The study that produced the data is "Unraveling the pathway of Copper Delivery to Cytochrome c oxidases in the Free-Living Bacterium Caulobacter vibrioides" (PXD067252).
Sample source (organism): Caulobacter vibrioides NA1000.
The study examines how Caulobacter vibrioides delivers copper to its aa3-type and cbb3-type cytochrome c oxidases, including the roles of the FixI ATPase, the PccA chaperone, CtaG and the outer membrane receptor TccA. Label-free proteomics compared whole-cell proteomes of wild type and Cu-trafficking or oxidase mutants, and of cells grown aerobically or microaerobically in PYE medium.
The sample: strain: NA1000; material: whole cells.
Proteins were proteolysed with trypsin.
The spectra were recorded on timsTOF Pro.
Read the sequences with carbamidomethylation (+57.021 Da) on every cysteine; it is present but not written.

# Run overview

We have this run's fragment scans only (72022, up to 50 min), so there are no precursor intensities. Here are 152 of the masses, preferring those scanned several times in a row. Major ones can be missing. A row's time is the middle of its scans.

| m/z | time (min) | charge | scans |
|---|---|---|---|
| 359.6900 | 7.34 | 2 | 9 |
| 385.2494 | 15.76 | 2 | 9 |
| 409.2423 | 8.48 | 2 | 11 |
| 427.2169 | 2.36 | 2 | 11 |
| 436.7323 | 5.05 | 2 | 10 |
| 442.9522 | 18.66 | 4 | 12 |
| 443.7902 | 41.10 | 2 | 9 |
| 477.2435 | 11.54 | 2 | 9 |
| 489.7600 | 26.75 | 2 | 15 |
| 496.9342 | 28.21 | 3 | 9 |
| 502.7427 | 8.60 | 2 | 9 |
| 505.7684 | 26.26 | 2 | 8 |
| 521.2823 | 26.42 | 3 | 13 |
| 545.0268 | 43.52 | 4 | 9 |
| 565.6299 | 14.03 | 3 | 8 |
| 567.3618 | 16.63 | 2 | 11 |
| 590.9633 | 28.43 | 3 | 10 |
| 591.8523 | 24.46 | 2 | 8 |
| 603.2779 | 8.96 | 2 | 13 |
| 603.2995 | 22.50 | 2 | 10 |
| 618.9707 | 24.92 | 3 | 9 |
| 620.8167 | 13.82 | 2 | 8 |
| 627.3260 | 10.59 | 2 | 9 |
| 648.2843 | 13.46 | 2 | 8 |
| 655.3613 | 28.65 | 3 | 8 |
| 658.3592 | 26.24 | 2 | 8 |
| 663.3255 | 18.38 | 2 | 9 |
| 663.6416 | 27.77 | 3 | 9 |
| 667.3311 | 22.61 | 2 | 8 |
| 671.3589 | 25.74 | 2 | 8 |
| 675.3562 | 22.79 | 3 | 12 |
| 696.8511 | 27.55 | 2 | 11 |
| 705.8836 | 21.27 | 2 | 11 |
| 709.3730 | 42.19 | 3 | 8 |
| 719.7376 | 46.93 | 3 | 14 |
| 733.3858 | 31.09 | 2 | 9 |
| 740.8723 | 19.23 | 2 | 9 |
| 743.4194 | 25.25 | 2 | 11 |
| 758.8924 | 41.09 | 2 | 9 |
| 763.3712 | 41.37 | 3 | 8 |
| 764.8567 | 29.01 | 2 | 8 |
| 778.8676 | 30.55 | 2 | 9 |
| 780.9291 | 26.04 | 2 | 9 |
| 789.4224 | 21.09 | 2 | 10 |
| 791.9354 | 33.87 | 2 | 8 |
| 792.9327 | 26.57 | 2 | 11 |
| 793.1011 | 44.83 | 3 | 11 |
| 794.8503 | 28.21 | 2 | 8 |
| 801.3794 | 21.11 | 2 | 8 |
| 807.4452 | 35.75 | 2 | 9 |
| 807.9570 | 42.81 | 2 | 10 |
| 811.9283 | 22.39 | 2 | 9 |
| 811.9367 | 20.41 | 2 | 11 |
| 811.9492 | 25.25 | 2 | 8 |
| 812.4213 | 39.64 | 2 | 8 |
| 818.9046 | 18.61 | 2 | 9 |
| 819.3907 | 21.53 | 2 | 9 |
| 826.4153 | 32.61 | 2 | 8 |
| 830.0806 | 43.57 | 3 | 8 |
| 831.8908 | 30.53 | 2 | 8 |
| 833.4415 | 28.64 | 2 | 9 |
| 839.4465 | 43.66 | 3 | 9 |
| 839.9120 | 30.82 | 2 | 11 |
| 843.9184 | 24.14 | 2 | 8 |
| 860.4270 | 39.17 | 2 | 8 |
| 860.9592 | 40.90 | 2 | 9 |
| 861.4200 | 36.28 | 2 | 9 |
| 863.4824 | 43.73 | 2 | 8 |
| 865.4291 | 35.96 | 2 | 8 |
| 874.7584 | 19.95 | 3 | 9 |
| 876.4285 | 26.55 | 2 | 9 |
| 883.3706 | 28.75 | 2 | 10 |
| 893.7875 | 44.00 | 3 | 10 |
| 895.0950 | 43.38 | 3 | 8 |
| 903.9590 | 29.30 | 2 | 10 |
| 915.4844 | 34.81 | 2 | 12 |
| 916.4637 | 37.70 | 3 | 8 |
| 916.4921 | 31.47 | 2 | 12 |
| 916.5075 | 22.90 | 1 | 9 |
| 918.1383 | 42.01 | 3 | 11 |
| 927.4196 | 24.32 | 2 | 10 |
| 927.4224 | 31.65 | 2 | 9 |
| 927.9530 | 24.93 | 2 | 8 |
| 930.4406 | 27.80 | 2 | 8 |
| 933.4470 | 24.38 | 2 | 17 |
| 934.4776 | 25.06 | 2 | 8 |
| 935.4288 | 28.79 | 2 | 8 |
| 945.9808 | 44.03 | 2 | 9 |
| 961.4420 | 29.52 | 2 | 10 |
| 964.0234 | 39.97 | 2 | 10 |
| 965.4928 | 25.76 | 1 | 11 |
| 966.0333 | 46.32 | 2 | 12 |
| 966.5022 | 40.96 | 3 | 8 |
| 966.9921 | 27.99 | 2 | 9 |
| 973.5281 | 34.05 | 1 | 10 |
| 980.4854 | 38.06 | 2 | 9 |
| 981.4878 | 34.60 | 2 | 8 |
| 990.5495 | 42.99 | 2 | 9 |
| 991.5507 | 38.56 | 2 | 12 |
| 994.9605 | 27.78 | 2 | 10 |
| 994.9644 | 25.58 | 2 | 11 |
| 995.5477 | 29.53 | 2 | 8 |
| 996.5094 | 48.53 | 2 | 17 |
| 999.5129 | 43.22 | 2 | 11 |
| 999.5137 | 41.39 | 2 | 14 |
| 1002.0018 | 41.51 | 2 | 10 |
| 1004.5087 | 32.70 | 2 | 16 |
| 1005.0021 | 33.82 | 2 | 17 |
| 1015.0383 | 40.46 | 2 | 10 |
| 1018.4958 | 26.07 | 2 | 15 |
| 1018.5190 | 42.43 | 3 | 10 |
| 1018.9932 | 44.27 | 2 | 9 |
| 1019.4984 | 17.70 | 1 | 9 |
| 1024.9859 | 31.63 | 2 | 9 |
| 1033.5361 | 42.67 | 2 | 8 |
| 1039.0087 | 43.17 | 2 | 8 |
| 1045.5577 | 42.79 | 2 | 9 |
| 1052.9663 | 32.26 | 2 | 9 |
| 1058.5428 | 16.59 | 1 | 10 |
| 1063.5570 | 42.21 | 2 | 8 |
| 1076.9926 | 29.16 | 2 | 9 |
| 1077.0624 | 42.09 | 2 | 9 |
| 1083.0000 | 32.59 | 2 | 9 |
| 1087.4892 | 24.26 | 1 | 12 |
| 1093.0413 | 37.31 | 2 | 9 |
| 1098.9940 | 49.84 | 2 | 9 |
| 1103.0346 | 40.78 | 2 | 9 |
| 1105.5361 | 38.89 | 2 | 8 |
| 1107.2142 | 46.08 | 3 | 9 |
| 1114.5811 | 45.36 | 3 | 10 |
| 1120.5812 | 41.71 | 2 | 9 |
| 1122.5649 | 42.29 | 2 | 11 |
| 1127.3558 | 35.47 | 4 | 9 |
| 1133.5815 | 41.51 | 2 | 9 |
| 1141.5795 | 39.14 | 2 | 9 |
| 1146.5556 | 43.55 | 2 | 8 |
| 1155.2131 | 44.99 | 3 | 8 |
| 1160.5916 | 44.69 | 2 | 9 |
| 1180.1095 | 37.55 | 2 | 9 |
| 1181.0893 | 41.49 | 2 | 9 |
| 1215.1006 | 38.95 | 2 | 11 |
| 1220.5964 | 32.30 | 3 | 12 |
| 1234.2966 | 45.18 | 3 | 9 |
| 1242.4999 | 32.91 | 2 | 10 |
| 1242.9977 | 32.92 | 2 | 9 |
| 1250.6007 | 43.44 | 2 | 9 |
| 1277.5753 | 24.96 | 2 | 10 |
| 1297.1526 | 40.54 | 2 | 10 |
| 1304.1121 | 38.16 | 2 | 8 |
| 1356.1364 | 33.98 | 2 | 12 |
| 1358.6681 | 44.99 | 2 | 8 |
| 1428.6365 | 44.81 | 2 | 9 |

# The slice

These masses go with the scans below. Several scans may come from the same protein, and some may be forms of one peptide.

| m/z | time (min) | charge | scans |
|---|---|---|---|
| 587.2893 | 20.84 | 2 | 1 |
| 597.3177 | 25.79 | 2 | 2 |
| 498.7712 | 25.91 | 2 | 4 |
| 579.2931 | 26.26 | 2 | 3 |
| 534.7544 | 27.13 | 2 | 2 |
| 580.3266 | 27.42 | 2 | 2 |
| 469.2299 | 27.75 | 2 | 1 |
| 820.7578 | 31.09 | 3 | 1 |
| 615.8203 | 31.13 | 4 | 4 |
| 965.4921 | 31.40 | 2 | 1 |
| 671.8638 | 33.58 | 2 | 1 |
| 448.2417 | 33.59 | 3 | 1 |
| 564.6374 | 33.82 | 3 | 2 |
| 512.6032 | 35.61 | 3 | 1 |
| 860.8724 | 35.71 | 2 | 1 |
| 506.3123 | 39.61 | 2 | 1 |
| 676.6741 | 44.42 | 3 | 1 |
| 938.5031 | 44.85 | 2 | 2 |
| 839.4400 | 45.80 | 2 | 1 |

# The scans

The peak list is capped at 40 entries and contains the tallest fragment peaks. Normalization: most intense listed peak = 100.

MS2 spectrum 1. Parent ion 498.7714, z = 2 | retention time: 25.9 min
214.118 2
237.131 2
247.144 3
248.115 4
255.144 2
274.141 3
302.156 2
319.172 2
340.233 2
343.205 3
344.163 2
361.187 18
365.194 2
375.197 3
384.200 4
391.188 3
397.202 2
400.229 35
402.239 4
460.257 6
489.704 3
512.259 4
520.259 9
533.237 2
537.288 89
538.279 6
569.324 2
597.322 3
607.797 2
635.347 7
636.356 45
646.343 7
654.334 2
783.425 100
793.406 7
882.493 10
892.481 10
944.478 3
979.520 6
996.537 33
Proposed sequence: no reliable match

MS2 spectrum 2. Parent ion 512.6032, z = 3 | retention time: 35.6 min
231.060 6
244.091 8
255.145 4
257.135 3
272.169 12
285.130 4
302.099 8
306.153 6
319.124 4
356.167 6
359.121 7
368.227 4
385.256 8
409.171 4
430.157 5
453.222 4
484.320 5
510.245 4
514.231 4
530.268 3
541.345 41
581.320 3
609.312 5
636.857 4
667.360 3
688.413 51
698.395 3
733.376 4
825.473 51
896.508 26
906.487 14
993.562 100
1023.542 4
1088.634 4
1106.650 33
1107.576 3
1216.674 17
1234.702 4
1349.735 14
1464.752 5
Proposed sequence: ADDQLPAHFGVLPR, confident, 99%
From: Conserved hypothetical cytosolic protein (CCNA_01109, A0A0H3C8N6)
Peaks accounted for:
231.060: internal DD
244.091: internal DQ
255.145: y2-NH3
272.169: y2
302.099: b3
306.153: internal PAH
359.121: internal DDQ
368.227: y3-NH3
385.256: y3
430.157: b4
453.222: internal PAHF
484.320: y4
510.245: internal PAHFG
541.345: y5
609.312: internal PAHFGV
688.413: y6
825.473: y7
896.508: y8
993.562: y9
1106.650: y10
1234.702: y11
1349.735: y12
1464.752: y13

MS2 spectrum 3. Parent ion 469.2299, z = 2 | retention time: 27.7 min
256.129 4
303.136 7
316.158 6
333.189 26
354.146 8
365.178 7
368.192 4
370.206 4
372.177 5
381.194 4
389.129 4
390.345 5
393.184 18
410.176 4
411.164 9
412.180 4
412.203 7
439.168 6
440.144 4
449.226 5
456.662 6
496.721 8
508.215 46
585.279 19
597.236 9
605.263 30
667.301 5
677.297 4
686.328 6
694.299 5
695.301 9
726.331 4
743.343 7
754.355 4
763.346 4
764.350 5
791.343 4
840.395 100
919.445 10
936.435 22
Proposed sequence: PPGTHDWK, confident, 99%
From: Ubiquinone biosynthesis O-methyltransferase (ubiG, B8H209)
Peaks accounted for:
256.129: internal PGT
303.136: b6++
316.158: y2-NH3
333.189: y2
372.177: y6++
393.184: internal PGTH
439.168: internal HDW
508.215: internal PGTHD
585.279: y4
605.263: b6
686.328: y5
743.343: y6
763.346: a7
791.343: b7
840.395: y7

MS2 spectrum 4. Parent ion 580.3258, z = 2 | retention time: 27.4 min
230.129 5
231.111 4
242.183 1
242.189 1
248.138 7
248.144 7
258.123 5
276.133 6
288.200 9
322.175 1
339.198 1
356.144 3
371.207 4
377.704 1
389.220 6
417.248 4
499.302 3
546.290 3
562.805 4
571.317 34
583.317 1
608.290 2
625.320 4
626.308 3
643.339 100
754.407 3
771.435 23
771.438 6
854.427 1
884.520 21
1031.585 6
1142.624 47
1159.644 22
Proposed sequence: QFLKPEELR, confident, 99%
From: Ubiquinone biosynthesis O-methyltransferase (ubiG, B8H209)
Peaks accounted for:
248.138: a2
258.123: b2-H2O
276.133: b2
288.200: y2
322.175: y5++
356.144: internal PEE
371.207: b3-H2O
377.704: y6-NH3++
389.220: b3
417.248: y3
499.302: b4-H2O
546.290: y4
571.317: precursor-H2O++
625.320: y5-H2O
626.308: y5-NH3
643.339: y5
754.407: y6-NH3
771.435: y6
854.427: b7-H2O
884.520: y7
1031.585: y8
1159.644: precursor

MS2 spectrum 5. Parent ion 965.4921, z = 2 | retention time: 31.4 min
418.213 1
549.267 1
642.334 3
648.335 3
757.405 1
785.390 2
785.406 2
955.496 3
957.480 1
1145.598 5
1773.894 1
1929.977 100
Proposed sequence: GVSTGFVHAVSTAQAVQDR, fairly confident, 90%
From: Conserved hypothetical cytosolic protein (CCNA_01109, A0A0H3C8N6)
Peaks accounted for:
549.267: b6
648.335: b7
757.405: a8
785.390: b8
955.496: b10
957.480: y9-H2O
1145.598: y11
1773.894: y17
1929.977: precursor

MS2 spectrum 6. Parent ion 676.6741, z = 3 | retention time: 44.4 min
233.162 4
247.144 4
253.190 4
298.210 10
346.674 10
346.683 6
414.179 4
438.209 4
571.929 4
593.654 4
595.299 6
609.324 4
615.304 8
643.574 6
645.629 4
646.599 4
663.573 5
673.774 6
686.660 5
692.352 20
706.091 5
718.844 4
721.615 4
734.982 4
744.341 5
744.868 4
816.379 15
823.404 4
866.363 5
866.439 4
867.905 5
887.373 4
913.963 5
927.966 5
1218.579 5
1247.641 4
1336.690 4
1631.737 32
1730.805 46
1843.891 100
Proposed sequence: ALLVFEHPAGDWPWAYR, fairly confident, 90%
From: Aldose 1-epimerase (CCNA_03432, A0A0H3CCA0)
Peaks accounted for:
247.144: internal VF
298.210: b3
346.683: y5++
414.179: internal FEH
595.299: y4
615.304: y15+++
692.352: y5
816.379: y13++
1218.579: y10
1336.690: b12
1631.737: y13
1730.805: y14
1843.891: y15

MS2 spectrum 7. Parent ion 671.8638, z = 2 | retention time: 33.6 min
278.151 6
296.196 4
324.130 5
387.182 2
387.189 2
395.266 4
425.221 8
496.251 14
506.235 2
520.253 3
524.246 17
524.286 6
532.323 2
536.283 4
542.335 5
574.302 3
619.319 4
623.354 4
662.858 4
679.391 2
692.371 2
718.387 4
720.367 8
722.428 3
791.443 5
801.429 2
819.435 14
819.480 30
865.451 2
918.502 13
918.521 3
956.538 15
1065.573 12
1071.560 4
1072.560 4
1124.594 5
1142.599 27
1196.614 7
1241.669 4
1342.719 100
Proposed sequence: TVADHPVVVFMK, confident, 99%
From: Glutaredoxin (CCNA_02591, A0A0H3CA63)
Peaks accounted for:
278.151: y2
296.196: internal PVV
324.130: internal ADH
387.189: b4
395.266: internal PVVV
425.221: y3
496.251: a5
506.235: b5-H2O
524.246: b5
524.286: y4
536.283: y9++
542.335: internal PVVVF
623.354: y5
662.858: precursor-H2O++
692.371: a7
720.367: b7
722.428: y6
791.443: a8
801.429: b8-H2O
819.435: b8
819.480: y7
918.502: b9
956.538: y8
1065.573: b10
1071.560: y9
1072.560: y9 M+1
1124.594: y10-H2O
1142.599: y10
1196.614: b11
1241.669: y11
1342.719: precursor

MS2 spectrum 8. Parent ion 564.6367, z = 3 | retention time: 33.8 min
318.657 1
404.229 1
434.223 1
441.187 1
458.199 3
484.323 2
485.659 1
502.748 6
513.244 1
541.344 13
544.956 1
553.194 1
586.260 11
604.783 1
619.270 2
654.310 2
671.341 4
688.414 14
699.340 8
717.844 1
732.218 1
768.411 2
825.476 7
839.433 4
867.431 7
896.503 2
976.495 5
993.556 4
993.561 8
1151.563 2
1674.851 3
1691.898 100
Relative to scan 2, this peptide measures about 156.10 Da heavier. The peaks in common include that scan's y4, y5, y6, y7, y8 and y9. Shifted by that mass: scan 2's b3 to 458.199 (b4 here), b4 to 586.260 (b5 here).
Proposed sequence: RADDQLPAHFGVLPR, confident, 99%
From: Conserved hypothetical cytosolic protein (CCNA_01109, A0A0H3C8N6)
Peaks accounted for:
434.223: b8++
458.199: b4
484.323: y4
502.748: b9++
541.344: y5
586.260: b5
671.341: a6
688.414: y6
699.340: b6
825.476: y7
839.433: a8
867.431: b8
896.503: y8
993.561: y9
1151.563: b10
1691.898: precursor

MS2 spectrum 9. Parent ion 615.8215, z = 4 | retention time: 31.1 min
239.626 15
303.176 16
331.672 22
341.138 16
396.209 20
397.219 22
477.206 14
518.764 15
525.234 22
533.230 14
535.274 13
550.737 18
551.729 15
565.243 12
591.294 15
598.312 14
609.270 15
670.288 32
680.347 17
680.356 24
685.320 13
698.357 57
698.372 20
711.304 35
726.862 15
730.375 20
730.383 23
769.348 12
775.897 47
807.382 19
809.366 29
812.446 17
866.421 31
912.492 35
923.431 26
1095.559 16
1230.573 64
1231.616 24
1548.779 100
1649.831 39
Proposed sequence: RHTTTTLTPDQIHDIGQAEVAR, tentative, 60%
From: Conserved hypothetical cytosolic protein (CCNA_01109, A0A0H3C8N6), if the peptide is right
Peaks accounted for:
239.626: b4-H2O++
397.219: b7-H2O++
591.294: internal PDQIH
680.347: b6-H2O
698.357: b6
730.383: y7
912.492: b8
1095.559: y10
1548.779: y14
1649.831: y15
Probably co-isolated: HMQQWVLGPVHDDQR, 3+, precursor 615.96. Ions: y2 303.176, y4 533.230, y5 670.288, b5 711.304, y8 923.431

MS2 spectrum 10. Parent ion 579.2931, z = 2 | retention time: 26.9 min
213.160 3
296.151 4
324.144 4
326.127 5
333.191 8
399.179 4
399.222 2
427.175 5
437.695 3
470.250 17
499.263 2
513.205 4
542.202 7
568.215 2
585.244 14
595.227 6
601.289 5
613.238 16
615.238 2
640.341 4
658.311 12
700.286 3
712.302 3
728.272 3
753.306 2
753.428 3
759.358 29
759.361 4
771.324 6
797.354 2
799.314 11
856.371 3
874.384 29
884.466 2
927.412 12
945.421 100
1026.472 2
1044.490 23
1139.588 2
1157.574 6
Proposed sequence: LVADTGMHWK, confident, 99%
From: Conserved hypothetical cytosolic protein (CCNA_01109, A0A0H3C8N6)
Peaks accounted for:
213.160: b2
296.151: internal HW-CO
324.144: internal HW
326.127: internal GMH
333.191: y2
399.222: b4
427.175: internal TGMH
437.695: y7++
470.250: y3
601.289: y4
658.311: y5
759.361: y6
856.371: y7-H2O
874.384: y7
927.412: y8-H2O
945.421: y8
1026.472: y9-H2O
1044.490: y9
1157.574: precursor

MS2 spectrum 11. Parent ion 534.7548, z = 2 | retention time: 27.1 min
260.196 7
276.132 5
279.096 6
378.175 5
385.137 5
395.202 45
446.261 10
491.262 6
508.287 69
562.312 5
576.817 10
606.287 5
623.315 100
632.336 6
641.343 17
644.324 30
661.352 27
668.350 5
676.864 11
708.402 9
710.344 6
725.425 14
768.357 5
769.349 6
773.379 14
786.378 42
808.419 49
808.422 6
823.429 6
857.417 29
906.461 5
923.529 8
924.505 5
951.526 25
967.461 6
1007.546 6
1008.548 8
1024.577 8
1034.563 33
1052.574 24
Proposed sequence: EMFQSGELK, confident, 99%
From: Glutaredoxin (CCNA_02591, A0A0H3CA63)
Peaks accounted for:
260.196: y2
446.261: y4
644.324: y6-NH3
661.352: y6
808.419: y7
Probably co-isolated: KLTRPEPETTQAYDLGYR, 4+, precursor 535.28. Ions: y3 395.202, y4 508.287, y5 623.315, b6 725.425, y6 786.378, y7 857.417, b8 951.526, b9 1052.574

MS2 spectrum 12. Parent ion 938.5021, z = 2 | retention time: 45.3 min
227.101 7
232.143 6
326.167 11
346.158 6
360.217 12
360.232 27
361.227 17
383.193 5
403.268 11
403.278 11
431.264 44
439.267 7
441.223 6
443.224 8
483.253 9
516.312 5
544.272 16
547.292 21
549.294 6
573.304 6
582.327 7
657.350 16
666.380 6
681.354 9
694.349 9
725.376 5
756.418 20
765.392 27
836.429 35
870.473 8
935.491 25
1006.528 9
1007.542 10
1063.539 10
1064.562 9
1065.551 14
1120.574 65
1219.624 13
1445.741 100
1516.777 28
Proposed sequence: LVFAPEVGGAVAAFTVDGR, confident, 99%
From: Aldose 1-epimerase (CCNA_03432, A0A0H3CCA0)
Peaks accounted for:
227.101: internal PE
232.143: y2
360.232: b3
383.193: internal PEVG
403.268: a4
431.264: b4
547.292: y5
657.350: b6
694.349: y6
756.418: b7
765.392: y7
836.429: y8
870.473: b9
935.491: y9
1006.528: y10
1063.539: y11
1120.574: y12
1219.624: y13
1445.741: y15
1516.777: y16

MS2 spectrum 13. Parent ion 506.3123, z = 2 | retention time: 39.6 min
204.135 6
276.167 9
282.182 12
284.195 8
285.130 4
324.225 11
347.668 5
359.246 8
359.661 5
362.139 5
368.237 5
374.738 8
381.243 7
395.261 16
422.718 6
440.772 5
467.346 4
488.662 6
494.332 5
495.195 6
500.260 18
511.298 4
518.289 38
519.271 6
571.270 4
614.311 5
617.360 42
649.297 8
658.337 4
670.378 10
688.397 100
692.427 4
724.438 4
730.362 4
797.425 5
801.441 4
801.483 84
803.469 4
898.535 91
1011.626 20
Proposed sequence: LPLAVLETR, confident, 99%
From: Conserved hypothetical cytosolic protein (CCNA_01109, A0A0H3C8N6)
Peaks accounted for:
276.167: y2
282.182: internal PLA
284.195: internal LAV
324.225: b3
395.261: b4
440.772: y8-H2O++
494.332: b5
518.289: y4
617.360: y5
670.378: y6-H2O
688.397: y6
801.483: y7
898.535: y8

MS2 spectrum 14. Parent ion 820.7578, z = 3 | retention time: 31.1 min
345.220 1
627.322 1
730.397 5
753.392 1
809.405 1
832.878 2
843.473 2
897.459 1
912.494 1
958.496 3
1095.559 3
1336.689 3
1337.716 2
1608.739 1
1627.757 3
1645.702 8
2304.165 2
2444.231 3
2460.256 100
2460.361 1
Proposed sequence: RHTTTTLTPDQIHDIGQAEVAR, fairly confident, 90%
From: Conserved hypothetical cytosolic protein (CCNA_01109, A0A0H3C8N6)
Peaks accounted for:
345.220: y3
730.397: y7
809.405: b14++
843.473: y8
912.494: b8
958.496: y9
1095.559: y10
1336.689: y12
2304.165: y21
2460.256: precursor

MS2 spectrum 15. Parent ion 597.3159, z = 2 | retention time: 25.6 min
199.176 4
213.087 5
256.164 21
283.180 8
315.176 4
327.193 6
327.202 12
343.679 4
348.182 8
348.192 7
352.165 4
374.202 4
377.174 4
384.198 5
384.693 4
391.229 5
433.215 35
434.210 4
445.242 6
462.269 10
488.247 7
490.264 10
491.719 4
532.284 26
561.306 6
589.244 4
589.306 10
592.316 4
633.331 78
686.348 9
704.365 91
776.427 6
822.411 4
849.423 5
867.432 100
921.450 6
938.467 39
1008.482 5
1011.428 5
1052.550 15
Proposed sequence: AALAYATVGSNR, confident, 99%
From: Glyoxalase family protein (CCNA_00112, A0A0H3C4I4)
Peaks accounted for:
256.164: b3
327.202: b4
343.679: y7-H2O++
348.192: internal LAY
433.215: y4
462.269: a5
490.264: b5
532.284: y5
561.306: b6
633.331: y6
704.365: y7
849.423: y8-H2O
867.432: y8
921.450: y9-NH3
938.467: y9

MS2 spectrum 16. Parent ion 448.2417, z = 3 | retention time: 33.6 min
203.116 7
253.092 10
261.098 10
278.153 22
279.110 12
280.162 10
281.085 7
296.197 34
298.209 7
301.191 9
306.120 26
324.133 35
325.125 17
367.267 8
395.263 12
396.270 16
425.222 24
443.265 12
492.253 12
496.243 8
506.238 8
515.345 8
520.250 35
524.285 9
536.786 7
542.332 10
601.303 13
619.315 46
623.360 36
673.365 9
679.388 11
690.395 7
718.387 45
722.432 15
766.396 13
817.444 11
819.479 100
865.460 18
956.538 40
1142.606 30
The same neutral mass as scan 7, in a different charge state and at about the same time. Recurring here: scan 7's y2, y3, y4, y5, y6, y7, y8 and y10.
Proposed sequence: TVADHPVVVFMK, confident, 99%
From: Glutaredoxin (CCNA_02591, A0A0H3CA63)
Peaks accounted for:
278.153: y2
296.197: internal PVV
324.133: internal ADH
395.263: internal PVVV
425.222: y3
506.238: b5-H2O
524.285: y4
542.332: internal PVVVF
623.360: y5
722.432: y6
819.479: y7
956.538: y8
1142.606: y10

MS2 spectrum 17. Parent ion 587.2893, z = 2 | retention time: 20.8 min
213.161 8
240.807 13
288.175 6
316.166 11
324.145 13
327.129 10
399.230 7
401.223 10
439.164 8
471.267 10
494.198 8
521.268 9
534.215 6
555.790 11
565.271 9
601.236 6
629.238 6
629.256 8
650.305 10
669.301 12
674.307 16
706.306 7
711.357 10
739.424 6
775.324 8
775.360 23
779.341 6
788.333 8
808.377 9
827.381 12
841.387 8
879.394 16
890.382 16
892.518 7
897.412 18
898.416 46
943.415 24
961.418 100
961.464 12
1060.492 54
Against scan 10, this peptide measures about 15.99 Da heavier. Recurring here: scan 10's b2 and b4. Moved by the same mass: scan 10's y5 to 674.307, y6 to 775.360, y7 to 890.382, y8 to 961.418, y9 to 1060.492.
Proposed sequence: LVADTGM(ox)HWK, confident, 99%
From: Conserved hypothetical cytosolic protein (CCNA_01109, A0A0H3C8N6)
Peaks accounted for:
213.161: b2
316.166: y2-NH3
324.145: internal HW
399.230: b4
674.307: y5
711.357: y6-CH4SO
775.360: y6
841.387: b8
890.382: y7
943.415: y8-H2O
961.418: y8
1060.492: y9

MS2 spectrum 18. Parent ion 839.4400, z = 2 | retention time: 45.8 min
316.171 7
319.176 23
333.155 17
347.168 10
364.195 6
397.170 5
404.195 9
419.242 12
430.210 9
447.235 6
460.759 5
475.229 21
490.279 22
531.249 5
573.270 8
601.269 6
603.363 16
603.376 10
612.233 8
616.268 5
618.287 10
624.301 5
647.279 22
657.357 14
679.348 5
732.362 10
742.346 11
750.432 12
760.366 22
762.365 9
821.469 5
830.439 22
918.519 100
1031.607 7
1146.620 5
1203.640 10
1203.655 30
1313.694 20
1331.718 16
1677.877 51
Proposed sequence: AAGFQGDLPAFIAMLR, confident, 99%
From: Conserved hypothetical cytosolic protein (CCNA_01109, A0A0H3C8N6)
Peaks accounted for:
319.176: a4
333.155: internal GFQ
347.168: b4
404.195: internal AGFQ
419.242: y3
447.235: a5
475.229: b5
490.279: y4
603.363: y5
647.279: b7
657.357: y12-H2O++
732.362: a8
742.346: b8-H2O
750.432: y6
760.366: b8
821.469: y7
830.439: precursor-H2O++
918.519: y8
1031.607: y9
1146.620: y10
1203.655: y11
1313.694: y12-H2O
1331.718: y12
1677.877: precursor

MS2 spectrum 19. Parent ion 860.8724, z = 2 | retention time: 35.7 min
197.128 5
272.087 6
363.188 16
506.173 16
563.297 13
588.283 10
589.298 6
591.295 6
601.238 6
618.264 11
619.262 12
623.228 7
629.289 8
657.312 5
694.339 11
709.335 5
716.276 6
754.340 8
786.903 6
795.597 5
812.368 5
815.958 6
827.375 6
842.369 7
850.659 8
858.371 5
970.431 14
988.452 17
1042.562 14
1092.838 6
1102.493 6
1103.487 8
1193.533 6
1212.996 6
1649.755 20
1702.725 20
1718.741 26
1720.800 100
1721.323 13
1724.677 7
Proposed sequence: SSDTDINYMMTVTKD, fairly confident, 90%
From: Ubiquinone biosynthesis O-methyltransferase (ubiG, B8H209)
Peaks accounted for:
272.087: b3-H2O
363.188: y3
506.173: b5
563.297: y5
601.238: b6-H2O
619.262: b6
694.339: y6
716.276: b7-NH3
970.431: y8-H2O
988.452: y8
1102.493: y9
1103.487: y9 M+1

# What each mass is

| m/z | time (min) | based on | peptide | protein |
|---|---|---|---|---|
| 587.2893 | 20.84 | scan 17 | LVADTGM(ox)HWK | Conserved hypothetical cytosolic protein (A0A0H3C8N6) |
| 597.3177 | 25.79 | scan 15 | AALAYATVGSNR | Glyoxalase family protein (A0A0H3C4I4) |
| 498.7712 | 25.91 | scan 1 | unknown | - |
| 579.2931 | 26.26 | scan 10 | LVADTGMHWK | Conserved hypothetical cytosolic protein (A0A0H3C8N6) |
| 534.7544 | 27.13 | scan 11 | EMFQSGELK | Glutaredoxin (A0A0H3CA63) |
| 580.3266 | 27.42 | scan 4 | QFLKPEELR | ubiG |
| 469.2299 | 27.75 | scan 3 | PPGTHDWK | ubiG |
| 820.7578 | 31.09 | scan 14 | RHTTTTLTPDQIHDIGQAEVAR | Conserved hypothetical cytosolic protein (A0A0H3C8N6) |
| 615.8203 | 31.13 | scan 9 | RHTTTTLTPDQIHDIGQAEVAR (uncertain) | Conserved hypothetical cytosolic protein (A0A0H3C8N6), if the peptide is right |
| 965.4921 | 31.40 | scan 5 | GVSTGFVHAVSTAQAVQDR | Conserved hypothetical cytosolic protein (A0A0H3C8N6) |
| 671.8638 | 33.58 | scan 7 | TVADHPVVVFMK | Glutaredoxin (A0A0H3CA63) |
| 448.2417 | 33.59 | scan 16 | TVADHPVVVFMK | Glutaredoxin (A0A0H3CA63) |
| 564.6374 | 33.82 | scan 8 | RADDQLPAHFGVLPR | Conserved hypothetical cytosolic protein (A0A0H3C8N6) |
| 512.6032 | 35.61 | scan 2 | ADDQLPAHFGVLPR | Conserved hypothetical cytosolic protein (A0A0H3C8N6) |
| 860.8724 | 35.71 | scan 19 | SSDTDINYMMTVTKD | ubiG |
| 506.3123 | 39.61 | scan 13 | LPLAVLETR | Conserved hypothetical cytosolic protein (A0A0H3C8N6) |
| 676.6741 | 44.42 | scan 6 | ALLVFEHPAGDWPWAYR | Aldose 1-epimerase (A0A0H3CCA0) |
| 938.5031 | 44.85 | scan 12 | LVFAPEVGGAVAAFTVDGR | Aldose 1-epimerase (A0A0H3CCA0) |
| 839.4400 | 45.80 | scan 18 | AAGFQGDLPAFIAMLR | Conserved hypothetical cytosolic protein (A0A0H3C8N6) |

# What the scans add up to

- Scans 2, 5, 8, 10, 13, 14, 17 and 18: 7 peptides of Conserved hypothetical cytosolic protein (CCNA_01109, A0A0H3C8N6). These scans cover residues 171-189, 275-296, 307-322, 345-359, 483-492 and 568-576 of its 596 residues. Scan 9 may belong here too.
- Scans 3, 4 and 19: 3 peptides of Ubiquinone biosynthesis O-methyltransferase (ubiG, B8H209). These scans cover residues 194-210 and 238-252 of its 252 residues.
- Scans 6 and 12: 2 peptides of Aldose 1-epimerase (CCNA_03432, A0A0H3CCA0). These scans cover residues 11-29 and 101-117 of its 281 residues.
- Scans 7, 11 and 16: 2 peptides of Glutaredoxin (CCNA_02591, A0A0H3CA63). These scans cover residues 16-27 and 94-102 of its 113 residues.